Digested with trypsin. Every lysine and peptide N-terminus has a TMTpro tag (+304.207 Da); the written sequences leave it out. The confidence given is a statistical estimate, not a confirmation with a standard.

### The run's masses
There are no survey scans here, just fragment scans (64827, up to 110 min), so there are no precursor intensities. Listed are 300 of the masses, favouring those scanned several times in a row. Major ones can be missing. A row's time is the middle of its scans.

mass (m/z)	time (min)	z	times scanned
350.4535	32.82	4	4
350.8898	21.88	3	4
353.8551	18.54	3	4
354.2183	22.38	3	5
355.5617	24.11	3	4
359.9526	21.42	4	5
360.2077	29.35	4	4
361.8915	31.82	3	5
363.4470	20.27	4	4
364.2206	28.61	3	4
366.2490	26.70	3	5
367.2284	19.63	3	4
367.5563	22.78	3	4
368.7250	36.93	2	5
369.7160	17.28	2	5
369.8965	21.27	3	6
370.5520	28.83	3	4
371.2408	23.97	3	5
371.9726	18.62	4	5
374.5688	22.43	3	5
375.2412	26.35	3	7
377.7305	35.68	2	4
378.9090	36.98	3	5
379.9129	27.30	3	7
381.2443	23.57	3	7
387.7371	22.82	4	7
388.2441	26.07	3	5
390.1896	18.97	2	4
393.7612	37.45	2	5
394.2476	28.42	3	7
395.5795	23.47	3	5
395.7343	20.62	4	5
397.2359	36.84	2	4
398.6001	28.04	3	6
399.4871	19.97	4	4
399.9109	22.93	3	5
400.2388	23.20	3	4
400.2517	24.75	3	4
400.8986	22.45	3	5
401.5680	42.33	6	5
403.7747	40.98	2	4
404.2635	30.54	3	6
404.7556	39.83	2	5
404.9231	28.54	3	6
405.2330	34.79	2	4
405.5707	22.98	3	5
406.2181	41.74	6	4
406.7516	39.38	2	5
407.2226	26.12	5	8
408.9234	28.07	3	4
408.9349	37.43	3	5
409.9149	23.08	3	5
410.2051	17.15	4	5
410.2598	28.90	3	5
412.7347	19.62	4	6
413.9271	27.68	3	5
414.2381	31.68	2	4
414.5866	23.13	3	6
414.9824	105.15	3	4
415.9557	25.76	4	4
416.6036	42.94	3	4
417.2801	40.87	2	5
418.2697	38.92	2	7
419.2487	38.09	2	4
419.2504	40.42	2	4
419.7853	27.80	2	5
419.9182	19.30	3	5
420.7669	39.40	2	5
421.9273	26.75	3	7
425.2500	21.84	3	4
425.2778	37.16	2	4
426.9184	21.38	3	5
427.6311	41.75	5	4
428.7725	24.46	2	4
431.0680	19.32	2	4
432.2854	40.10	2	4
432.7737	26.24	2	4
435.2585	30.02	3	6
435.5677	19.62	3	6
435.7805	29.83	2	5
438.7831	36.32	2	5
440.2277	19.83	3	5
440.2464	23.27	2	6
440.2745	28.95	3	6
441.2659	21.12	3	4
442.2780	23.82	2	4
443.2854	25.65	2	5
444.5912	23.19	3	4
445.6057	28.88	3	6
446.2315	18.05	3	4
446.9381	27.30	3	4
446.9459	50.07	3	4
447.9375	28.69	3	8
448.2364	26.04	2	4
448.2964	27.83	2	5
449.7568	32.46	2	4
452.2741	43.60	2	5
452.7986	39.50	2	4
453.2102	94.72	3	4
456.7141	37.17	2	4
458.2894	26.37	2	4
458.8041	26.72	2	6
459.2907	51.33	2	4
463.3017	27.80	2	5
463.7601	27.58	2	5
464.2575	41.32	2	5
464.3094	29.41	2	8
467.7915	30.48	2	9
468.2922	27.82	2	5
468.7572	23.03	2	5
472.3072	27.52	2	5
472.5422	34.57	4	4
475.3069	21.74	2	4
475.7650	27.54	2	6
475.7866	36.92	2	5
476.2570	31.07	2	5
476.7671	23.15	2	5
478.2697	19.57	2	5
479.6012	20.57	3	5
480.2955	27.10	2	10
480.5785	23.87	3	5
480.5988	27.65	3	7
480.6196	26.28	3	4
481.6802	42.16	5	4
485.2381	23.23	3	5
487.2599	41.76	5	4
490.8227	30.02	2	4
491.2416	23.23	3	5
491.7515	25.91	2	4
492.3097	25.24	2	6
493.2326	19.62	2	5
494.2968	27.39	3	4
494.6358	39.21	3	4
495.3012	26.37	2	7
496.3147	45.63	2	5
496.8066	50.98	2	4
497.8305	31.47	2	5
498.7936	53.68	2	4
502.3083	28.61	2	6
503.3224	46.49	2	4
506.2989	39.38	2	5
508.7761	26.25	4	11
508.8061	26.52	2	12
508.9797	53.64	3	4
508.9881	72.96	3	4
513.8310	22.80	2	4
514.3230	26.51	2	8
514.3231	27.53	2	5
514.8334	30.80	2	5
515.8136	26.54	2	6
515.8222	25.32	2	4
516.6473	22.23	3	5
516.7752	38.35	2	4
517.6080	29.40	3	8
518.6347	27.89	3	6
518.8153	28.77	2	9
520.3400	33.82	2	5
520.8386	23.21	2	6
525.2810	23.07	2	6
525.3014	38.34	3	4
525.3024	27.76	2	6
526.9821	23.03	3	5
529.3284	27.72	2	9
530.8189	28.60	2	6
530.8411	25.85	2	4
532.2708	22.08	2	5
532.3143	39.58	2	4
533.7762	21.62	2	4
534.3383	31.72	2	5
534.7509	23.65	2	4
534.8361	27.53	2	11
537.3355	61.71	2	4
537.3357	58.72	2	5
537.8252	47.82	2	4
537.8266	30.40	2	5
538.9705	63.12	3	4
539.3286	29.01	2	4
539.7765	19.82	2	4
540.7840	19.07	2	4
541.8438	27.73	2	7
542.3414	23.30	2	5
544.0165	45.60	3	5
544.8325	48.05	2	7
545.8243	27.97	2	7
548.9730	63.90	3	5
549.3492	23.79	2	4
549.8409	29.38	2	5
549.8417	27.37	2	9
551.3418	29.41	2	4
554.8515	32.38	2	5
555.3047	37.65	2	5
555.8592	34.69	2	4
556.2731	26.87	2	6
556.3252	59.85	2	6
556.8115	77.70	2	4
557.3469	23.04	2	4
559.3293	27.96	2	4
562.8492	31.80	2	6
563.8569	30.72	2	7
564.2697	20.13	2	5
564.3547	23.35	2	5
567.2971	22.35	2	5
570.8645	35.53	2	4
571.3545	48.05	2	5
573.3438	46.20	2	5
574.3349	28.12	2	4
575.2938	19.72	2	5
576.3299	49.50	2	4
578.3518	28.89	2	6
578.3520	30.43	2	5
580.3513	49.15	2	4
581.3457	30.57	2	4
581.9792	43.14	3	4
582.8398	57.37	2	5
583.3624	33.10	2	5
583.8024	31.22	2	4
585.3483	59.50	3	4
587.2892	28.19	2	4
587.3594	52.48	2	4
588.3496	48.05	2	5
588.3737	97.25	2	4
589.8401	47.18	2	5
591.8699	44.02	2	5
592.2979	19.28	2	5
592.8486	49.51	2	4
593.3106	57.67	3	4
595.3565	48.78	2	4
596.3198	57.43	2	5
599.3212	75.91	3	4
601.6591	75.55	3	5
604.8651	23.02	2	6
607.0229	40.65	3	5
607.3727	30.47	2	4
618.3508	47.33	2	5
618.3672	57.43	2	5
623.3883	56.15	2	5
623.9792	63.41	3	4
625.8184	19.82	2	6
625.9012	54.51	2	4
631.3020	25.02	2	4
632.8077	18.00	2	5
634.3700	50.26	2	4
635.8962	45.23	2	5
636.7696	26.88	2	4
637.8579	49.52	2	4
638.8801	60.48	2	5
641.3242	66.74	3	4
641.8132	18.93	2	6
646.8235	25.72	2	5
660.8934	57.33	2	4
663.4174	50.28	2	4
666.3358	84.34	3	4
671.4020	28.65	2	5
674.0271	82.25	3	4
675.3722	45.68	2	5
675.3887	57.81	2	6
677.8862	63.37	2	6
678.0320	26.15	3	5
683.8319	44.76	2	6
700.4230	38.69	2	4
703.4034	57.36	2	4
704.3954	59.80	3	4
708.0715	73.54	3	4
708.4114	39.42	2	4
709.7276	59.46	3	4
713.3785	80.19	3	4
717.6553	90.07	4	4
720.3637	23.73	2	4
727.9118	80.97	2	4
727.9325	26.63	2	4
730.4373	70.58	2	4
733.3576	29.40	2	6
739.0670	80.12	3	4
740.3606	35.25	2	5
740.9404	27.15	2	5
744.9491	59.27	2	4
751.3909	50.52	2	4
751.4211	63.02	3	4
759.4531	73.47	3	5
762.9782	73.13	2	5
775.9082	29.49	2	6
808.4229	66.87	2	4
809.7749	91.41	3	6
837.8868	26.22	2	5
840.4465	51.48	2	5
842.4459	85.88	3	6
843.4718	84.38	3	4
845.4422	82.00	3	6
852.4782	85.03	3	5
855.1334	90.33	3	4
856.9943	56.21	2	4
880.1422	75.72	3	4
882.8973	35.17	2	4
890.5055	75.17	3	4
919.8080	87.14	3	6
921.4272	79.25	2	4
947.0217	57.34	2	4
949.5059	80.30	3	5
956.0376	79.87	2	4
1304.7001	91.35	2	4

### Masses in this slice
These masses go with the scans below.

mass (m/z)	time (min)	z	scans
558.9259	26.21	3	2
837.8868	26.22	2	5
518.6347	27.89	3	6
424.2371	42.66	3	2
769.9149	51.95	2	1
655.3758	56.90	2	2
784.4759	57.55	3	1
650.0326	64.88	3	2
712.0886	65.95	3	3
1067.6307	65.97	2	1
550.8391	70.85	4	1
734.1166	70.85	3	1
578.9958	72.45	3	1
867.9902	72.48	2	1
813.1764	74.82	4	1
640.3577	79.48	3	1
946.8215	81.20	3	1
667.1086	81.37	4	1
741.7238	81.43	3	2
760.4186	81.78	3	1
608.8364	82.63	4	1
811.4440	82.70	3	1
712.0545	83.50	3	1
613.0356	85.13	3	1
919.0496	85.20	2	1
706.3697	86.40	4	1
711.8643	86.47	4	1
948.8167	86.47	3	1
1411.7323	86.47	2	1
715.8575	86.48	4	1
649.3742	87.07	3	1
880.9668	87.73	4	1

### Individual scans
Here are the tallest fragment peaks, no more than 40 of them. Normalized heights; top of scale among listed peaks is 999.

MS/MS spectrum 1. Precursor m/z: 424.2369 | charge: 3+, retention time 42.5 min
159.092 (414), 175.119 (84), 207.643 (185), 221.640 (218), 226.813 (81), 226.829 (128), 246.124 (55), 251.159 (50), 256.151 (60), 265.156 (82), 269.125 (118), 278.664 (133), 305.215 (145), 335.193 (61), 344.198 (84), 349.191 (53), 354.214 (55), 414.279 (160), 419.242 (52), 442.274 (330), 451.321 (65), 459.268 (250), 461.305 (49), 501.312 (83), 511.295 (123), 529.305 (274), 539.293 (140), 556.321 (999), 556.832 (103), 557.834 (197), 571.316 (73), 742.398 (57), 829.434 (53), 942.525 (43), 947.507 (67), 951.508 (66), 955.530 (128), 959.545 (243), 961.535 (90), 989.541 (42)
Proposed peptides:
1) HSWPGNIR [0.99]
Annotated peaks:
y5: 556.321
immonium W: 159.092
b1: 442.274
b2: 529.305
y4: 459.268
b1^2: 221.640
a1: 414.279
tag ion: 305.215
y5-17: 539.293
y5^2: 278.664
b2-18: 511.295
int. PGN: 269.125
y1: 175.119
a2: 501.312
b2^2: 265.156
b2-18^2: 256.151
y6: 742.398
b3-18^2: 349.191
y7: 829.434

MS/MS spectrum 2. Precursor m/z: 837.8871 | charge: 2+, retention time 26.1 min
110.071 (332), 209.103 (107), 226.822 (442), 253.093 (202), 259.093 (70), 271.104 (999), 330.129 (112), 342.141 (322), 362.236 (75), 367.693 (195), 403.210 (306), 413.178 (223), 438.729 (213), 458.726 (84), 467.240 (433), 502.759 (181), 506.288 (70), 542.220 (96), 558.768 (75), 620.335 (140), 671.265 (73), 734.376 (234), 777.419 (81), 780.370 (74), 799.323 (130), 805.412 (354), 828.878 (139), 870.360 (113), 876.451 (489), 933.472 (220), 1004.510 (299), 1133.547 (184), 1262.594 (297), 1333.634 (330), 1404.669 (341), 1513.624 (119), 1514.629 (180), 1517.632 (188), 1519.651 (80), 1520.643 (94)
Proposed peptides:
1) GGSNNAAGAEEAAHD [0.99]
Annotated peaks:
y2: 271.104
b7: 876.451
b6: 805.412
b13: 1404.669
immonium H: 110.071
b12: 1333.634
y3: 342.141
b9: 1004.510
b11: 1262.594
b5: 734.376
y4: 413.178
b8: 933.472
y2-18: 253.093
b10: 1133.547
b4: 620.335
p-18^2: 828.878
y8: 799.323
y9: 870.360
int. AEE: 330.129
int. AH: 209.103
y5: 542.220
a6: 777.419
b1: 362.236
y6: 671.265
int. EE: 259.093
b3: 506.288

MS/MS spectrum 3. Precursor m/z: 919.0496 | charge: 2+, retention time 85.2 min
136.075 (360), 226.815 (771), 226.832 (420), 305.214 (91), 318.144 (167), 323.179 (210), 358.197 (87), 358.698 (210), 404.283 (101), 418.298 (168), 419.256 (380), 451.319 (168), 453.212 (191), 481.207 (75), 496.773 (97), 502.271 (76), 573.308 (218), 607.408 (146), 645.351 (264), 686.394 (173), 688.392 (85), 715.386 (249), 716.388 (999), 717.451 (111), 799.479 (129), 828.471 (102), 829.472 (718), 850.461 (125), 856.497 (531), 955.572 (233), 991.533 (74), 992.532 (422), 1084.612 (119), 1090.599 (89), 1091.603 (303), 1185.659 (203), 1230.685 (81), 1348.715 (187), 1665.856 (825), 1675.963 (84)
Proposed peptides:
1) LLADVEGLDGVK [0.90]
Annotated peaks:
y10-17^2: 645.351
y1: 451.319
b1: 418.298
y3: 607.408
b4: 717.451
tag ion: 305.214
b9: 1230.685
Probable co-eluting peptide: NPEAIYVPGYYTEVGLIAQQAR, charge 3, m/z 919.49; its peaks: y4 502.271, y5 573.308, y6 686.394, b4 716.388, y7 799.479, b5 829.472, y8 856.497, y9 955.572, b6 992.532, y10 1084.612, b7 1091.603, y11 1185.659, y12 1348.715, y15 1665.856

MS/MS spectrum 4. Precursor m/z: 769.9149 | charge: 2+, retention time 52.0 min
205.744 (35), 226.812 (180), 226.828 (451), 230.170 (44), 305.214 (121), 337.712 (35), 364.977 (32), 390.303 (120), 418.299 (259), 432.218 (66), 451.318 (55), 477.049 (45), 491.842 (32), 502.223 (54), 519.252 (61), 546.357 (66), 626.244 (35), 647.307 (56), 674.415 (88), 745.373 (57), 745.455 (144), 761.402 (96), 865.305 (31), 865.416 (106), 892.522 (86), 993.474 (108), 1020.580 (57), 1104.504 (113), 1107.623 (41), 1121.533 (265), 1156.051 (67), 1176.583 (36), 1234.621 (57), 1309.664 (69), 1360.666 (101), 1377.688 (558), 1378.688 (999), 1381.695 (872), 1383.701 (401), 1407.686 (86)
Proposed peptides:
1) IQQAFQSQER [0.99]
Annotated peaks:
y9: 1121.533
b1: 418.299
b4: 745.455
tag ion: 305.214
a1: 390.303
y9-17: 1104.504
y8: 993.474
y7: 865.416
p-17^2: 761.402
b3: 674.415
b5: 892.522
y3: 432.218
b2: 546.357
y4: 519.252
b6: 1020.580
y5: 647.307
y4-17: 502.223

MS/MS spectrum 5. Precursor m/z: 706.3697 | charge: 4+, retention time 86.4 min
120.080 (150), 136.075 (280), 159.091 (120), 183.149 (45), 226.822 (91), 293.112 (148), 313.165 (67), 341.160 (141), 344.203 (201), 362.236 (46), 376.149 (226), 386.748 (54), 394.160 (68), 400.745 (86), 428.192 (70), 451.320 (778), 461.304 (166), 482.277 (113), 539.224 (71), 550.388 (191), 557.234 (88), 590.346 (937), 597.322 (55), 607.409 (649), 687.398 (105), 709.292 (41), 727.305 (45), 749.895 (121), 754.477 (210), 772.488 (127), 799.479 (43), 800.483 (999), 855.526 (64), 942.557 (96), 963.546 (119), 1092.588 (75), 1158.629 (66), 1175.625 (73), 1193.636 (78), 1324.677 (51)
Proposed peptides:
1) GVEPIYETMPGWSESTFGVK [0.99]
Annotated peaks:
b5: 800.483
b3: 590.346
y1: 451.320
y3: 607.409
immonium Y: 136.075
int. YET-18: 376.149
y4: 754.477
y2: 550.388
b2: 461.304
immonium F: 120.080
int. YE: 293.112
int. PGW: 341.160
a5: 772.488
y11^2: 749.895
immonium W: 159.091
b6: 963.546
b4: 687.398
y6: 942.557
int. PGWSE: 557.234
b8: 1193.636
b7: 1092.588
b8-18: 1175.625
int. PGWS: 428.192
int. YET: 394.160
y8: 1158.629
y5: 855.526
b9: 1324.677
b1: 362.236

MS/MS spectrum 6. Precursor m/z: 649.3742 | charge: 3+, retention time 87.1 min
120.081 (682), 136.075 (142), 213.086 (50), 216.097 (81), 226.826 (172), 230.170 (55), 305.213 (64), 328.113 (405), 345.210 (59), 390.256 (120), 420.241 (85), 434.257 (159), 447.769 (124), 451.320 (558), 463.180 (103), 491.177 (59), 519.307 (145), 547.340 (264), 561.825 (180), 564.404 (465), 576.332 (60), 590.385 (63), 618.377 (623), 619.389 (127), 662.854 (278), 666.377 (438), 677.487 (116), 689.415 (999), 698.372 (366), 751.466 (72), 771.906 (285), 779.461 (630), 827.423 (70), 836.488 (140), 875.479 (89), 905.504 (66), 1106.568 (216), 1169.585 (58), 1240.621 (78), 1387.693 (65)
Proposed peptides:
1) DVFLPDDYLIK [0.99]
Annotated peaks:
immonium F: 120.081
b4: 779.461
y1: 451.320
y2: 564.404
b3: 666.377
int. PDD: 328.113
b7: 1106.568
b2: 519.307
immonium Y: 136.075
y3: 677.487
b1: 420.241
a4: 751.466
tag ion: 305.213
int. PDDY: 491.177

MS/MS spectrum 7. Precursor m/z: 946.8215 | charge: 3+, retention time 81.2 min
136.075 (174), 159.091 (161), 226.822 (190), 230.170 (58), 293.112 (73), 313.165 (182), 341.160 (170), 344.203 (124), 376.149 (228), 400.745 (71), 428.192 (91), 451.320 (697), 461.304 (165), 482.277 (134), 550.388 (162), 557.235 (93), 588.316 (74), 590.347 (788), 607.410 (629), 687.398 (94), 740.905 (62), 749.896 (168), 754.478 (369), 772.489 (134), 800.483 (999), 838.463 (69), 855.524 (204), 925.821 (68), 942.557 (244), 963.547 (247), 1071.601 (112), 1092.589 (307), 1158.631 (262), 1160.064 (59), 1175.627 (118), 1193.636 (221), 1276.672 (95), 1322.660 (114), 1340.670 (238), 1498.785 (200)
Compared with scan 5, this peptide measures about 15.99 Da heavier. Recurring here: that scan's y1, y2, y3, y4, y5, y6, y8 and y11^2. Shifted by that mass: that scan's b9 to 1340.670.
Proposed peptides:
1) GVEPIYETM(ox)PGWSESTFGVK [0.99]
Annotated peaks:
b5: 800.483
b3: 590.347
y1: 451.320
y3: 607.410
y4: 754.478
b7: 1092.589
y8: 1158.631
b6: 963.547
y6: 942.557
b9: 1340.670
b8: 1193.636
y5: 855.524
y11: 1498.785
immonium Y: 136.075
int. PGW: 341.160
y11^2: 749.896
b2: 461.304
y2: 550.388
immonium W: 159.091
a5: 772.489
b8-18: 1175.627
b9-18: 1322.660
y7: 1071.601
b9-64: 1276.672
b4: 687.398
int. PGWSE: 557.235
int. PGWS: 428.192
int. YE: 293.112

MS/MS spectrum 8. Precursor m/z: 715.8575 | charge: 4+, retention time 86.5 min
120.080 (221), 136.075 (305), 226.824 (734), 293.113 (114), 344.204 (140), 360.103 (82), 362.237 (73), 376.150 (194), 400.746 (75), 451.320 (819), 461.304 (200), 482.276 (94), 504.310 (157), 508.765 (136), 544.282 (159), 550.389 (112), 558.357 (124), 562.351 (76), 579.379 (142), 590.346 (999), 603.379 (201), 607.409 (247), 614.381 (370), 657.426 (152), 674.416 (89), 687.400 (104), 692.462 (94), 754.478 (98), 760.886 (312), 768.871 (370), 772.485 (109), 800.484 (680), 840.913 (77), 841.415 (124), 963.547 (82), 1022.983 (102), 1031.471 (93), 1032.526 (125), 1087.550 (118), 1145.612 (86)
Against scan 5, this peptide measures about 37.95 Da heavier. Recurring here: that scan's b3, b4, b5, b6, y1, y2, y3 and y4. Moved by the same mass, divided by the ion's charge: that scan's y11^2 to 768.871.
Proposed peptides:
1) GVEPIYETMPGWSESTFGVK with a potassium ion in place of a proton (+37.956 Da) (unlocalised) [0.90]
Annotated peaks:
b3: 590.346
y1: 451.320
b5: 800.484
y11^2: 768.871
immonium Y: 136.075
y3: 607.409
immonium F: 120.080
b2: 461.304
int. YE: 293.113
y2: 550.389
a5: 772.485
b4: 687.400
y4: 754.478
b6: 963.547
a3: 562.351
b1: 362.237

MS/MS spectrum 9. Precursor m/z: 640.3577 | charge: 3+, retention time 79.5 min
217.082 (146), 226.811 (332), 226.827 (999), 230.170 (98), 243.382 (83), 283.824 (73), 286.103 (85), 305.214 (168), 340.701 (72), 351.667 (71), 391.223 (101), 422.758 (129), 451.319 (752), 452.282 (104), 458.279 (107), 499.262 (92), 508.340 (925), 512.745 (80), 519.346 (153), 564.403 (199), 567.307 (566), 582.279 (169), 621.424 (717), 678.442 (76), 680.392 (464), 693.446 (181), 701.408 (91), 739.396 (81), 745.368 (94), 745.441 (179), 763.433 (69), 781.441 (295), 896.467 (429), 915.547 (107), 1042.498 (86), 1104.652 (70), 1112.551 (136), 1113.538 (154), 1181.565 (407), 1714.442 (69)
Proposed peptides:
1) FDITDTDSVLGK [0.99]
Annotated peaks:
y2: 508.340
y1: 451.319
y3: 621.424
b2: 567.307
b3: 680.392
b5: 896.467
b8-18: 1181.565
b4: 781.441
tag ion: 305.214
int. TD: 217.082
b1: 452.282
b4-18: 763.433

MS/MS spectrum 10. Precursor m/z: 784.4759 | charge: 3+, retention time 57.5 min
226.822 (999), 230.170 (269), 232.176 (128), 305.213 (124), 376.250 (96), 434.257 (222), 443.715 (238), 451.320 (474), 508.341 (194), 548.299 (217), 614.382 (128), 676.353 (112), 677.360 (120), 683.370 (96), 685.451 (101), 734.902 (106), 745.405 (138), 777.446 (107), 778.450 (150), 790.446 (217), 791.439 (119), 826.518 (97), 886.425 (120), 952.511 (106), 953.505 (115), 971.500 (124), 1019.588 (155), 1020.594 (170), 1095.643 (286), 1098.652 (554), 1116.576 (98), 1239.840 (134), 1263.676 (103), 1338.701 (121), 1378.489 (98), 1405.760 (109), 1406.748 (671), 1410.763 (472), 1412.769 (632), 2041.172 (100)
Proposed peptides:
1) EHEGEIITGVVKK [0.99]
Annotated peaks:
y1: 451.320
b5^2: 443.715
b1: 434.257
tag ion: 305.213
b5: 886.425
b11^2: 734.902

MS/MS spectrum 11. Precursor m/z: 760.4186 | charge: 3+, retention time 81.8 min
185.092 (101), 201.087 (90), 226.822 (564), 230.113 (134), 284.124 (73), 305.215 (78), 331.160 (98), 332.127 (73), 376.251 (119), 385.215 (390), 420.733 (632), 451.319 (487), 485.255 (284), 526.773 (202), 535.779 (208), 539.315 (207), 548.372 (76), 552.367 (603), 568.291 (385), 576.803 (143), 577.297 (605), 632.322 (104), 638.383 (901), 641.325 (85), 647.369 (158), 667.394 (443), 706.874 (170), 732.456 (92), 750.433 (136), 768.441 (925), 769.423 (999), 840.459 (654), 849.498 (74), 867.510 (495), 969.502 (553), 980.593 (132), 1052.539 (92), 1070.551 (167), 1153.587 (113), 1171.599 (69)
Proposed peptides:
1) AYVMAETTQLVTDTK [0.99]
Annotated peaks:
b4: 769.423
y4: 768.441
b3: 638.383
b5: 840.459
y2: 552.367
b6: 969.502
y5: 867.510
y1: 451.319
y3: 667.394
b2: 539.315
b7: 1070.551
y9-17^2: 647.369
y4-18: 750.433
int. TQ: 230.113
y6: 980.593
b1: 376.251
b8-18: 1153.587
int. TTQ: 331.160
b7-18: 1052.539
int. AE: 201.087
tag ion: 305.215
y5-18: 849.498
int. MAE: 332.127
b8: 1171.599

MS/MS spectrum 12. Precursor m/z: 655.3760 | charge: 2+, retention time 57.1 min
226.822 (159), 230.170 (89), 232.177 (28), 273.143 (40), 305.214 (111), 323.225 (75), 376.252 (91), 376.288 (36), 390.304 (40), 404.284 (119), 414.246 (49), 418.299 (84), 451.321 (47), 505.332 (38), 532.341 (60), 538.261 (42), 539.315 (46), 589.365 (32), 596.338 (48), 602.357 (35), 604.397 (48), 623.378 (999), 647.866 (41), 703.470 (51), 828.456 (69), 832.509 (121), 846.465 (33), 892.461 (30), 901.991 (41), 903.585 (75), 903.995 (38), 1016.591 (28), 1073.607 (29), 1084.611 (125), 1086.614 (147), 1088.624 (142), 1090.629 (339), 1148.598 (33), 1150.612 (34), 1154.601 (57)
Proposed peptides:
1) ISVVEVM(ox)GR [0.90]
Annotated peaks:
p-64^2: 623.378
b5: 832.509
tag ion: 305.214
b1: 418.299
y8-64: 828.456
b4: 703.470
y4-64: 414.246
b3: 604.397
a1: 390.304
b2: 505.332
y8: 892.461

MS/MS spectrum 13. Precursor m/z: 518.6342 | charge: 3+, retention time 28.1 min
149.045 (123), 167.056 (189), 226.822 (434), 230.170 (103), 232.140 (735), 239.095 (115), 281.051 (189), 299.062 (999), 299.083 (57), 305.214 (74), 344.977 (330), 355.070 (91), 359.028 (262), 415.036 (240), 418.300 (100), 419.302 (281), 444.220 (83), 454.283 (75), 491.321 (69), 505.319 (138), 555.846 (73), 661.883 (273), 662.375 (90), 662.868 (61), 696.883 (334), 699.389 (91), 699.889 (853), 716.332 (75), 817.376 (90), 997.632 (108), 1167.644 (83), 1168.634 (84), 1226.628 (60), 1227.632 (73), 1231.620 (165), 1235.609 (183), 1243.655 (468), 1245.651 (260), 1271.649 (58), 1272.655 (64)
Proposed peptides:
1) KTGNTPDGR [0.99]
Annotated peaks:
y2: 232.140
b7^2: 661.883
b4^2: 505.319
y8: 817.376
y4: 444.220
y7: 716.332
tag ion: 305.214
b5^2: 555.846

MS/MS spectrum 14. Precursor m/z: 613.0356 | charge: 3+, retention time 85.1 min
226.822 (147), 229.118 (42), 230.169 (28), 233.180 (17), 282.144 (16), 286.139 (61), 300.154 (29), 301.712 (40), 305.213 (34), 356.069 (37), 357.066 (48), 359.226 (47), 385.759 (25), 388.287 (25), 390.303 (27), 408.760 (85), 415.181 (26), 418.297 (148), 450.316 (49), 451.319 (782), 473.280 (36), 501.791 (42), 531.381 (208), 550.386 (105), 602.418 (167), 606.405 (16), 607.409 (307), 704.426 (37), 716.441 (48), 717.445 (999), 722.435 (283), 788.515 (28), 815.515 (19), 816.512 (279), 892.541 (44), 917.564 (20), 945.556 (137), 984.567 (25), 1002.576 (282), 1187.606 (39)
Same neutral mass as scan 3, at another charge and at about the same time. The peaks in common include scan 3's b1, b4, y1 and y3.
Proposed peptides:
1) LLADVEGLDGVK [0.99]
Annotated peaks:
b4: 717.445
y1: 451.319
y3: 607.409
y4: 722.435
b7: 1002.576
b5: 816.512
b2: 531.381
b3: 602.418
b1: 418.297
b6: 945.556
y2: 550.386
int. ADV: 286.139
y6: 892.541
int. VE: 229.118
y4-18: 704.426
tag ion: 305.213
int. LAD: 300.154
a5: 788.515
a1: 390.303
int. ADVE: 415.181
b7-18: 984.567
a6: 917.564

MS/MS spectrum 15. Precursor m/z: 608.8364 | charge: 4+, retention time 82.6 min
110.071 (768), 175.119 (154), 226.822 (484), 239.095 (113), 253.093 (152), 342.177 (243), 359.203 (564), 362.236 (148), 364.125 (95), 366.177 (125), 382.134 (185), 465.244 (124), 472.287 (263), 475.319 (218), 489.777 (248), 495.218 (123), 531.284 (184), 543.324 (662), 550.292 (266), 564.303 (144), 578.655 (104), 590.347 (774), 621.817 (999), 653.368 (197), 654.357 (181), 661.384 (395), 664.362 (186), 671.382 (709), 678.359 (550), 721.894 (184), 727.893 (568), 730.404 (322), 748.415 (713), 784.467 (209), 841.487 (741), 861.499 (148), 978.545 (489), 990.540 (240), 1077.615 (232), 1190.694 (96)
Proposed peptides:
1) GLDASIEHDIVHGLQALPSR [0.99]
Annotated peaks:
b9^2: 621.817
b3: 590.347
immonium H: 110.071
y8: 841.487
b5: 748.415
y6: 671.382
y5: 543.324
b11^2: 727.893
y3: 359.203
b10^2: 678.359
y9: 978.545
b4: 661.384
b5-18: 730.404
b13^3: 550.292
y4: 472.287
y9^2: 489.777
y3-17: 342.177
b7: 990.540
y10: 1077.615
b2: 475.319
y7: 784.467
y12^2: 653.368
int. EHD: 382.134
y13^2: 721.894
b12^3: 531.284
b16^3: 654.357
y1: 175.119
int. HD: 253.093
b6: 861.499
b1: 362.236
b8^2: 564.303
int. HDI: 366.177
int. HDIV: 465.244
int. IEHD: 495.218
y11: 1190.694
int. EHD-18: 364.125

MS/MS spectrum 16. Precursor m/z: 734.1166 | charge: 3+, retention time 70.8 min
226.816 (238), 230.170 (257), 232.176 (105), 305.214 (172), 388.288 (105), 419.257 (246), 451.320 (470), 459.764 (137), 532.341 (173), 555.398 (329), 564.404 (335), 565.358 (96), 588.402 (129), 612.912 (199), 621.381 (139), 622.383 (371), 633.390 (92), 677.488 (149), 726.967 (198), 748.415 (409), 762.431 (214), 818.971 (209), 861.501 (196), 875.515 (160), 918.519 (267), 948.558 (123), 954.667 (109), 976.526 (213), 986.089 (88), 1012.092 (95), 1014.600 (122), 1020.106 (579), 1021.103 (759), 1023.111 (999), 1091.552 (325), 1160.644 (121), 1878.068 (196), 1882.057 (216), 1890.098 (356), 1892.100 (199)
Proposed peptides:
1) NITDIDDKIIK [0.99]
Annotated peaks:
y1: 451.320
b4: 748.415
y2: 564.404
y4^2: 555.398
b7: 1091.552
b1: 419.257
b8^2: 762.431
b6: 976.526
b9^2: 818.971
y5^2: 612.912
y7^2: 726.967
b5: 861.501
b2: 532.341
tag ion: 305.214
b10^2: 875.515
y3: 677.488
b3: 633.390
Probable co-eluting peptide: ALVSADGLEYGTVGGGK, charge 3, m/z 734.75; its peaks: y3 565.358, b3 588.402, y4 622.383, b7 918.519, b9 1160.644

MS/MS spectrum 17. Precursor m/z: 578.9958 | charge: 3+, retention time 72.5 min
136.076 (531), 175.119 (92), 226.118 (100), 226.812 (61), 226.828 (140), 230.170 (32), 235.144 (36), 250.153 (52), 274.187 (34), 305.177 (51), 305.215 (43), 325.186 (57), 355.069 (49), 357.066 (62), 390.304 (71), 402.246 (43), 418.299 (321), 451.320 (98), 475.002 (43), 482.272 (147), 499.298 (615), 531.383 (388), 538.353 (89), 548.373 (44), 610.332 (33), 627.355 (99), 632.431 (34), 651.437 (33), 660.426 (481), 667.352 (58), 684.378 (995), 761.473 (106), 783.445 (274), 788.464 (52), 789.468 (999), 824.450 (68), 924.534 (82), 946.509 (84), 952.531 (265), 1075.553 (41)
Proposed peptides:
1) LLEEYVGQPQVR [0.99]
Annotated peaks:
b4: 789.468
y6: 684.378
y4: 499.298
immonium Y: 136.076
b3: 660.426
b2: 531.383
b1: 418.299
y7: 783.445
b5: 952.531
y4-17: 482.272
a4: 761.473
int. QP: 226.118
y5: 627.355
y1: 175.119
y8: 946.509
a5: 924.534
a1: 390.304
y6-17: 667.352
int. PQV: 325.186
y4^2: 250.153
y3: 402.246
tag ion: 305.215
y9: 1075.553
y2: 274.187
a3: 632.431
y5-17: 610.332

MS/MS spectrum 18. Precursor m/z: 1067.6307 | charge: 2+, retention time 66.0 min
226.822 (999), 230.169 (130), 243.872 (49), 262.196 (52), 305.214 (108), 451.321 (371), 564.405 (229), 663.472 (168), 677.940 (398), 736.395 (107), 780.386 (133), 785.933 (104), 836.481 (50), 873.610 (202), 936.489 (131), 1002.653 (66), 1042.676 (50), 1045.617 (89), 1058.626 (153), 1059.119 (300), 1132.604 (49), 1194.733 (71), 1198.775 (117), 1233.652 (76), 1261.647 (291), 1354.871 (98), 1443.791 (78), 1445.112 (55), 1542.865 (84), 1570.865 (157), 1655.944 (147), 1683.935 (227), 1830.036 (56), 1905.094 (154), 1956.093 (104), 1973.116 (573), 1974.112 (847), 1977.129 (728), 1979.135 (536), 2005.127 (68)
Proposed peptides:
1) TGAMDRPVEPIVIK [0.99]
Annotated peaks:
y9^2: 677.940
y1: 451.321
p-17^2: 1059.119
b9: 1261.647
y2: 564.405
b13: 1683.935
y5: 873.610
y3: 663.472
b12: 1570.865
p-18^2: 1058.626
a13: 1655.944
b5: 780.386
b6: 936.489
y8: 1198.775
tag ion: 305.214
b11^2: 736.395
b12^2: 785.933
y9: 1354.871
a12: 1542.865
a9: 1233.652
y6: 1002.653
y12^2: 836.481
b8: 1132.604

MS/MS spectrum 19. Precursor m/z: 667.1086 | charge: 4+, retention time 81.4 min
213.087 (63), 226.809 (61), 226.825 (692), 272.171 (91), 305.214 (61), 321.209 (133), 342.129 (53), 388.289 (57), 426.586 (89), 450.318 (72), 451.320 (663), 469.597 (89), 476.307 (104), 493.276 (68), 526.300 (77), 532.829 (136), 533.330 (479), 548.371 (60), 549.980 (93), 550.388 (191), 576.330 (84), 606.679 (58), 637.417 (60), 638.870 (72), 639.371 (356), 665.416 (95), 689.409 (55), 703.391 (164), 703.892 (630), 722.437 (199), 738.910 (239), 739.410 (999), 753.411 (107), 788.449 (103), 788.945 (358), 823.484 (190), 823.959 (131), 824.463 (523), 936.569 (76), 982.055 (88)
Proposed peptides: no confident match

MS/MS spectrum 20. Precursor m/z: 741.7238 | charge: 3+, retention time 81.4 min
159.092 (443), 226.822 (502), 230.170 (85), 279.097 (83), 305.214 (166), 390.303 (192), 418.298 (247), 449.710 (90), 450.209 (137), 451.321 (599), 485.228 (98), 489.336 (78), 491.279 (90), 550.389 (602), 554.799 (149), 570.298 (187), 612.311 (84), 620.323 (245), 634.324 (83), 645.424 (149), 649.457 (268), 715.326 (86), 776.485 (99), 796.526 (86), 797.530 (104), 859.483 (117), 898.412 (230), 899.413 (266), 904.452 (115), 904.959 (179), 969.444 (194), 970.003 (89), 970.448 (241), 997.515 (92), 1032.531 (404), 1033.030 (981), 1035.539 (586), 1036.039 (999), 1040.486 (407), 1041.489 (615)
Proposed peptides:
1) GEEYDAAWNSFVVK [0.99]
Annotated peaks:
y2: 550.389
y1: 451.321
immonium W: 159.092
b7: 1040.486
y3: 649.457
b3: 620.323
b5: 898.412
b6: 969.444
tag ion: 305.214
b2: 491.279
y4: 796.526

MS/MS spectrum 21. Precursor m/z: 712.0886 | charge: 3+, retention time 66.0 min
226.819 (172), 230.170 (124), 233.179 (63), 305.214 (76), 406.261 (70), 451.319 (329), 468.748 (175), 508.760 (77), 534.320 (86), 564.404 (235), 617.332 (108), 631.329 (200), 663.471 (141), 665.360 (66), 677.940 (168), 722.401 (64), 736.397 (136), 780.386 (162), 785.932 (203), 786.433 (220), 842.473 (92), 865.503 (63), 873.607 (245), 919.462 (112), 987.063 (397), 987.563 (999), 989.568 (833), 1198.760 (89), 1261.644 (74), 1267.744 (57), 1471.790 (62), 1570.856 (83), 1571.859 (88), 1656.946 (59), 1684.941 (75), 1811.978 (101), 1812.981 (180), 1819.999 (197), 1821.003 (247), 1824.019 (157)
Same neutral mass as scan 18, at another charge and at about the same time. Shared peaks include that scan's b12, b12^2, y1, y2, y3, y5, y8 and y9^2.
Proposed peptides:
1) TGAMDRPVEPIVIK [0.99]
Annotated peaks:
y1: 451.319
y5: 873.607
y2: 564.404
b12^2+i: 786.433
b12^2: 785.932
b9^2: 631.329
b6^2: 468.748
y9^2: 677.940
b5: 780.386
y3: 663.471
b11^2: 736.397
b6-17: 919.462
b13^2: 842.473
y8: 1198.760
b12+i: 1571.859
b3: 534.320
b12: 1570.856
b7-17^2: 508.760
tag ion: 305.214
b9: 1261.644
b1: 406.261
b4: 665.360
b11: 1471.790

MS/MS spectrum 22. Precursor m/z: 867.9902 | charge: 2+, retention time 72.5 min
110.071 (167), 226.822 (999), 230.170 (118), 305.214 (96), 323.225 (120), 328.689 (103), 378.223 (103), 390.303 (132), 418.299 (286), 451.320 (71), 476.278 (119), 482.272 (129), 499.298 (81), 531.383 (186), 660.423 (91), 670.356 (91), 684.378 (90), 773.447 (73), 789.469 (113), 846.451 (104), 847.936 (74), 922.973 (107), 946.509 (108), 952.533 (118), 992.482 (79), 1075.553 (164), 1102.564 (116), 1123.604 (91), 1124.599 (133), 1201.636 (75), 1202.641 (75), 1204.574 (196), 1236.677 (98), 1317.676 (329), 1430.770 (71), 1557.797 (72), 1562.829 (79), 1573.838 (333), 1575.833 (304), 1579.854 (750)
The same neutral mass as scan 17, in a different charge state and at about the same time. Recurring here: scan 17's b2, b3, b4, b5, y4, y6, y8 and y9.
Proposed peptides:
1) LLEEYVGQPQVR [0.99]
Annotated peaks:
y11: 1317.676
b1: 418.299
b2: 531.383
y9: 1075.553
a1: 390.303
y4-17: 482.272
b5: 952.533
b4: 789.469
y8: 946.509
b8: 1236.677
tag ion: 305.214
b3: 660.423
y6: 684.378
y4: 499.298

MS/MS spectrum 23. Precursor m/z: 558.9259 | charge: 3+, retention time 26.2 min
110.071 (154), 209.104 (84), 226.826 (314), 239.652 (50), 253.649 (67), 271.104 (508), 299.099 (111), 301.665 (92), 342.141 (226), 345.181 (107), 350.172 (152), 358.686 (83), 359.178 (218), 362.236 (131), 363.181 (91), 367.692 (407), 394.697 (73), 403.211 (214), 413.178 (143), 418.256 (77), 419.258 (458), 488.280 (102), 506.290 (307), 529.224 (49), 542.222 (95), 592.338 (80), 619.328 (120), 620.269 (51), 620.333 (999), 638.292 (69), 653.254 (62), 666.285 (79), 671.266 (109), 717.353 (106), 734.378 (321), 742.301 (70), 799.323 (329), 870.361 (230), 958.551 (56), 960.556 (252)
Same neutral mass as scan 2, at another charge and at about the same time. Shared peaks include scan 2's b5, y2, y3, y4, y5, y6, y8 and y9.
Proposed peptides:
1) GGSNNAAGAEEAAHD [0.99]
Annotated peaks:
b4: 620.333
y2: 271.104
b2: 419.258
y8: 799.323
b5: 734.378
b3: 506.290
y9: 870.361
y3: 342.141
immonium H: 110.071
y4: 413.178
b1: 362.236
y6: 671.266
b5-17: 717.353
b3-18: 488.280
y5: 542.222
int. AH: 209.104
a4: 592.338
y7: 742.301
y6-18: 653.254

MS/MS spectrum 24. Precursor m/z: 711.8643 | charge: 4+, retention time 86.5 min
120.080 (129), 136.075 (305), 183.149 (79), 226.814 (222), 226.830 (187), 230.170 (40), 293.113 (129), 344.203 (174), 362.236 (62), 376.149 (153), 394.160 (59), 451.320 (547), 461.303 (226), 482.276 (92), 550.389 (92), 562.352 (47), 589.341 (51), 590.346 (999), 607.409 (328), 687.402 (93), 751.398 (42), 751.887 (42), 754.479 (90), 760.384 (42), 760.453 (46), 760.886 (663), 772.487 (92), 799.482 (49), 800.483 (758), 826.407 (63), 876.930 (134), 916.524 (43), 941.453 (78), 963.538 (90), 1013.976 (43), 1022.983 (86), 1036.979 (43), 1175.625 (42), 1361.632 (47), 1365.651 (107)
Relative to scan 5, the neutral mass is about 21.98 Da heavier. The peaks in common include that scan's b3, b4, b5, b6, y1, y2, y3 and y4. Shifted by that mass, divided by the ion's charge: that scan's y11^2 to 760.886.
Proposed peptides:
1) GVEPIYETMPGWSESTFGVK + a sodium ion in place of a proton (+21.982 Da) (site open) [0.90]
Annotated peaks:
b3: 590.346
b5: 800.483
y11^2: 760.886
y1: 451.320
y3: 607.409
immonium Y: 136.075
b2: 461.303
int. YET-18: 376.149
y13^2: 876.930
immonium F: 120.080
int. YE: 293.113
b4: 687.402
a5: 772.487
y2: 550.389
y4: 754.479
b6: 963.538
y15^2: 1022.983
y14^2: 941.453
y12^2: 826.407
b1: 362.236
int. YET: 394.160
a3: 562.352
y15-18^2: 1013.976
b8-18: 1175.625
y11-18^2: 751.887

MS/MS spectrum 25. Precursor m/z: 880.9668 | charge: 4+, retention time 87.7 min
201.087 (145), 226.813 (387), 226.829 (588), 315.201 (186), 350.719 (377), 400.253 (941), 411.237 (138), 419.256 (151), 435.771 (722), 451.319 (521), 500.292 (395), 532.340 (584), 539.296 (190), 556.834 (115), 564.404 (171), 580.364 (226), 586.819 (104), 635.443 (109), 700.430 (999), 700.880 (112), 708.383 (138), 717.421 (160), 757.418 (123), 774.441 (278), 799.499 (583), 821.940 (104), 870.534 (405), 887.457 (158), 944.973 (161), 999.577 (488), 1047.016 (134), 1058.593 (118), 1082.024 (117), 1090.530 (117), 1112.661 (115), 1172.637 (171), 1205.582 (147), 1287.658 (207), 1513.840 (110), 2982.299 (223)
Proposed peptides:
1) NLPAVAELGTASGFDMELLDNGNLGHEK [0.90]
Annotated peaks:
b4: 700.430
b2: 532.340
b5: 799.499
y1: 451.319
b7: 999.577
b6: 870.534
y4: 774.441
y2: 580.364
y9: 1287.658
y8: 1172.637
y14^2: 944.973
y3: 717.421
y13^2: 887.457
b1: 419.256
int. AE: 201.087
y16^2: 1047.016
y11^2: 757.418
y7: 1058.593
y17^2: 1090.530
y17-17^2: 1082.024
b8: 1112.661
y10^2: 700.880
y12^2: 821.940
y8^2: 586.819

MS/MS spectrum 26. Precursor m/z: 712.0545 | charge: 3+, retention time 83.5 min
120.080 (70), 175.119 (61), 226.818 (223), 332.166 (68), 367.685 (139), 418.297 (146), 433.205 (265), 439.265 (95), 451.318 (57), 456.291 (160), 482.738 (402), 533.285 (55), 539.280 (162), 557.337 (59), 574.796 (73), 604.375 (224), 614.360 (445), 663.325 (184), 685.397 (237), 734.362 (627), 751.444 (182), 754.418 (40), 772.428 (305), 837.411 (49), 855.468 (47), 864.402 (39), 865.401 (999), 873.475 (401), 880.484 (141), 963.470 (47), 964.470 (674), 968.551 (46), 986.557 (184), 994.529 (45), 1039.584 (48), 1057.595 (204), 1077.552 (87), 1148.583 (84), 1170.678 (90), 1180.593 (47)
Proposed peptides:
1) ENDAMVIALTSAGTPLAR [0.99]
Annotated peaks:
b5: 865.401
b6: 964.470
b4: 734.362
y6: 614.360
y9: 873.475
y8: 772.428
y7: 685.397
y11: 1057.595
y10: 986.557
b3: 663.325
y4: 456.291
y4-17: 439.265
y12: 1170.678
b7: 1077.552
b8: 1148.583
y1: 175.119
y5: 557.337
a5: 837.411
y11-18: 1039.584
y9-18: 855.468
y10-18: 968.551
y8-18: 754.418

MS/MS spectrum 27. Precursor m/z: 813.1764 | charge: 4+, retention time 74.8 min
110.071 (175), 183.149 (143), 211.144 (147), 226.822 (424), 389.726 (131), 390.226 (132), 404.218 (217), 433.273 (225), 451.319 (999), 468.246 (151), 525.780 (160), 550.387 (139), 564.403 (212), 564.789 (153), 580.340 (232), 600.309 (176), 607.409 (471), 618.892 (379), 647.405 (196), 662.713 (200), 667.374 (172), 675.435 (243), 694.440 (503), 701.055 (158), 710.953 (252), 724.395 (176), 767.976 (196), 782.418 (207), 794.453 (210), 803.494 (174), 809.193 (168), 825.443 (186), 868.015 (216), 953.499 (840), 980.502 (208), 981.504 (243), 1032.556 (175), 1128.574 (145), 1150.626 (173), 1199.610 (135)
Proposed peptides:
1) QFSGTQPLYTLDGDGTLTNNQSGVK [0.90]
Annotated peaks:
y1: 451.319
b6: 953.499
y4: 694.440
y3: 607.409
b2: 580.340
b1: 433.273
b5: 825.443
b4: 724.395
b3: 667.374
int. PL: 211.144
int. PL-28: 183.149
y2: 550.387

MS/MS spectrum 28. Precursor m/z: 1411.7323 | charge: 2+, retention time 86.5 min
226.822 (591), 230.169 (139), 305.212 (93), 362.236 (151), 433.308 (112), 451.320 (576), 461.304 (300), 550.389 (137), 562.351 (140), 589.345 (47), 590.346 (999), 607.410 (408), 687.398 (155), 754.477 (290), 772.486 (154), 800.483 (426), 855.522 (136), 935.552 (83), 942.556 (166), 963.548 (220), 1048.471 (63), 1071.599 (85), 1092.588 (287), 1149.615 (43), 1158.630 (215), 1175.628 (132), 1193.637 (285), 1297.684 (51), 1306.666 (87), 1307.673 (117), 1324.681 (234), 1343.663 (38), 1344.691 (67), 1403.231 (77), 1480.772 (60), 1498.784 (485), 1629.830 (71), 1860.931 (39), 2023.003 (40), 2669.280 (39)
Same neutral mass as scan 5, at another charge and at about the same time. Shared peaks include scan 5's b9, y1, y2, y3, y4, y5, y6 and y8.
Proposed peptides:
1) GVEPIYETMPGWSESTFGVK [0.99]
Annotated peaks:
b3: 590.346
y1: 451.320
y11: 1498.784
b5: 800.483
y3: 607.410
b2: 461.304
y4: 754.477
b7: 1092.588
b8: 1193.637
b9: 1324.681
b6: 963.548
y8: 1158.630
y6: 942.556
b4: 687.398
a5: 772.486
b1: 362.236
a3: 562.351
y2: 550.389
y5: 855.522
b8-18: 1175.628
b9-18+i: 1307.673
a2: 433.308
tag ion: 305.212
b9-18: 1306.666
y7: 1071.599
a6: 935.552
y12: 1629.830
y11-18: 1480.772

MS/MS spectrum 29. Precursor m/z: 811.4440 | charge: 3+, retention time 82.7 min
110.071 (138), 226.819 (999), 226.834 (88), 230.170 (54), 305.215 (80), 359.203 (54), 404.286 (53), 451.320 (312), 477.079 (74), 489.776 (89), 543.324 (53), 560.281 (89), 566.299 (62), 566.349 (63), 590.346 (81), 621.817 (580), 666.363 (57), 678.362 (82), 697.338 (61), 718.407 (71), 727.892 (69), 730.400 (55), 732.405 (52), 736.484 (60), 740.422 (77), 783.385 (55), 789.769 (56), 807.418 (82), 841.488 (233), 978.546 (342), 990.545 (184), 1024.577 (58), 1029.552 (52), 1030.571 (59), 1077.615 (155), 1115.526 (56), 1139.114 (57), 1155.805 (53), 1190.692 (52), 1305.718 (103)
Same neutral mass as scan 15, at another charge and at about the same time. The peaks in common include that scan's b11^2, y3, y5, y8, y9, y9^2, y10 and y11.
Proposed peptides:
1) GLDASIEHDIVHGLQALPSR [0.90]
Annotated peaks:
b9^2: 621.817
y9: 978.546
y8: 841.488
b7: 990.545
y10: 1077.615
immonium H: 110.071
y12: 1305.718
y9^2: 489.776
b10^2: 678.362
b3: 590.346
tag ion: 305.215
b11^2: 727.892
b5-18: 730.400
y3: 359.203
y5: 543.324
y11: 1190.692

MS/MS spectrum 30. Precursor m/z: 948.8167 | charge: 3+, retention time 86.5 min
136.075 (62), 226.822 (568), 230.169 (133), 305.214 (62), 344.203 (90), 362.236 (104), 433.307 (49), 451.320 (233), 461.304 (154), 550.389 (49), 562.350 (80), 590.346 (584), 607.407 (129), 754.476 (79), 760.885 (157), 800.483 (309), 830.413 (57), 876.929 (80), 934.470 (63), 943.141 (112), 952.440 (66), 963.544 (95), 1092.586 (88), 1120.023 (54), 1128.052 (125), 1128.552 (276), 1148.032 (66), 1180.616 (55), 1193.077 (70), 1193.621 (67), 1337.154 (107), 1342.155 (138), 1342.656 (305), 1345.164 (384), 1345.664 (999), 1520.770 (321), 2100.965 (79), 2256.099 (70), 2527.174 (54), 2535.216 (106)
Same neutral mass as scan 24, in a different charge state and at about the same time. Recurring here: scan 24's b5, b6, y1, y2, y3, y4, y11^2 and y13^2.
Proposed peptides:
1) GVEPIYETMPGWSESTFGVK plus a sodium ion in place of a proton (+21.982 Da), site not determined [0.90]
Annotated peaks:
b3: 590.346
y11: 1520.770
b5: 800.483
y17^2+i: 1128.552
y1: 451.320
y11^2: 760.885
b2: 461.304
y3: 607.407
y17^2: 1128.052
p-17^3: 943.141
b1: 362.236
b6: 963.544
b7: 1092.586
y13^2: 876.929
a3: 562.350
y4: 754.476
immonium Y: 136.075
tag ion: 305.214
y8: 1180.616
a2: 433.307
y2: 550.389

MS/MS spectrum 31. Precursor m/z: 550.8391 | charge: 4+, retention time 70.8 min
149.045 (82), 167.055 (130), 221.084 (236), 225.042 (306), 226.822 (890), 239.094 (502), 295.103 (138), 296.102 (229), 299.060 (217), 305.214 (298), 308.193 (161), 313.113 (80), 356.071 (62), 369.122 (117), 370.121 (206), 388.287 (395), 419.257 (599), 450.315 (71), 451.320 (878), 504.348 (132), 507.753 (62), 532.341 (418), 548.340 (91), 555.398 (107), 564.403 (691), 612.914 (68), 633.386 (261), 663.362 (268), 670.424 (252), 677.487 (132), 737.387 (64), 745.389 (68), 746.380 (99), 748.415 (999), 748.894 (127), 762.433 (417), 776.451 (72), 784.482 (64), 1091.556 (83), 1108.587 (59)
Same neutral mass as scan 16, at another charge and at about the same time. Recurring here: scan 16's b4, b7, b8^2, y1, y2, y3, y4^2 and y5^2.
Proposed peptides:
1) NITDIDDKIIK [0.99]
Annotated peaks:
b4: 748.415
y1: 451.320
y2: 564.403
b1: 419.257
b2: 532.341
b8^2: 762.433
tag ion: 305.214
int. DDK: 663.362
b3: 633.386
y6^2: 670.424
a2: 504.348
y3: 677.487
y4^2: 555.398
int. DK: 548.340
b7: 1091.556
int. IDDK: 776.451
y5^2: 612.914
y8^2: 784.482

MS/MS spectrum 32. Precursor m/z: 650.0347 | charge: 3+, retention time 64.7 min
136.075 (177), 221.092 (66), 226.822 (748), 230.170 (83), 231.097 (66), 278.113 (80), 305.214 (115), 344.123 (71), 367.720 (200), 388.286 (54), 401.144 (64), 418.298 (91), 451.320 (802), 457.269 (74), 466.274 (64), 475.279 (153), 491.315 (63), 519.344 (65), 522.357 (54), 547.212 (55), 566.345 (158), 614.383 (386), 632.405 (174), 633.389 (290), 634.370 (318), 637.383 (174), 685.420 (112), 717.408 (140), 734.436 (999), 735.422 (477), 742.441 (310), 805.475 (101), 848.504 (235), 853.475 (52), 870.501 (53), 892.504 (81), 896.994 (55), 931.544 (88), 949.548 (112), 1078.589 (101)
Proposed peptides:
1) ITDTLTEQGAYK [0.99]
Annotated peaks:
y1: 451.320
b4: 735.422
y2: 614.383
b3: 634.370
y4: 742.441
b5: 848.504
immonium Y: 136.075
b4-18: 717.408
tag ion: 305.214
y3: 685.420
b6: 949.548
b7: 1078.589
b1: 418.298
b6-18: 931.544
int. TE: 231.097
b2: 519.344
y5: 870.501
y5-17: 853.475

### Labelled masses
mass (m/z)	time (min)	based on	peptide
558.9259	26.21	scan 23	GGSNNAAGAEEAAHD
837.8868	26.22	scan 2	GGSNNAAGAEEAAHD
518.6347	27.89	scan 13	KTGNTPDGR
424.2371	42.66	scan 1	HSWPGNIR
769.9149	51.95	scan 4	IQQAFQSQER
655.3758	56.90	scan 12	ISVVEVM(ox)GR
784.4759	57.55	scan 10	EHEGEIITGVVKK
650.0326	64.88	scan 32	ITDTLTEQGAYK
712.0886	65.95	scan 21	TGAMDRPVEPIVIK
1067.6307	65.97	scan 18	TGAMDRPVEPIVIK
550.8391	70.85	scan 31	NITDIDDKIIK
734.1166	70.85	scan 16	NITDIDDKIIK
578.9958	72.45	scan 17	LLEEYVGQPQVR
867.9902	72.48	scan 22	LLEEYVGQPQVR
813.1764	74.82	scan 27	QFSGTQPLYTLDGDGTLTNNQSGVK
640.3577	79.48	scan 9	FDITDTDSVLGK
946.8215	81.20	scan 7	GVEPIYETM(ox)PGWSESTFGVK
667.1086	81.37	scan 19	unknown
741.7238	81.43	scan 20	GEEYDAAWNSFVVK
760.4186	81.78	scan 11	AYVMAETTQLVTDTK
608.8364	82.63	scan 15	GLDASIEHDIVHGLQALPSR
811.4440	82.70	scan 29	GLDASIEHDIVHGLQALPSR
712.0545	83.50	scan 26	ENDAMVIALTSAGTPLAR
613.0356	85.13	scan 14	LLADVEGLDGVK
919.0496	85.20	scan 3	LLADVEGLDGVK
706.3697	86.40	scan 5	GVEPIYETMPGWSESTFGVK
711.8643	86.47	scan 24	GVEPIYETMPGWSESTFGVK, carrying a sodium ion in place of a proton (+21.982 Da) at an undetermined site
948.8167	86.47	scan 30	GVEPIYETMPGWSESTFGVK with a sodium ion in place of a proton (+21.982 Da) (unlocalised)
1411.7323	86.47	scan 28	GVEPIYETMPGWSESTFGVK
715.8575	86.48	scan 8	GVEPIYETMPGWSESTFGVK and a potassium ion in place of a proton (+37.956 Da), position not fixed by the fragments
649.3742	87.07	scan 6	DVFLPDDYLIK
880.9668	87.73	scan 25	NLPAVAELGTASGFDMELLDNGNLGHEK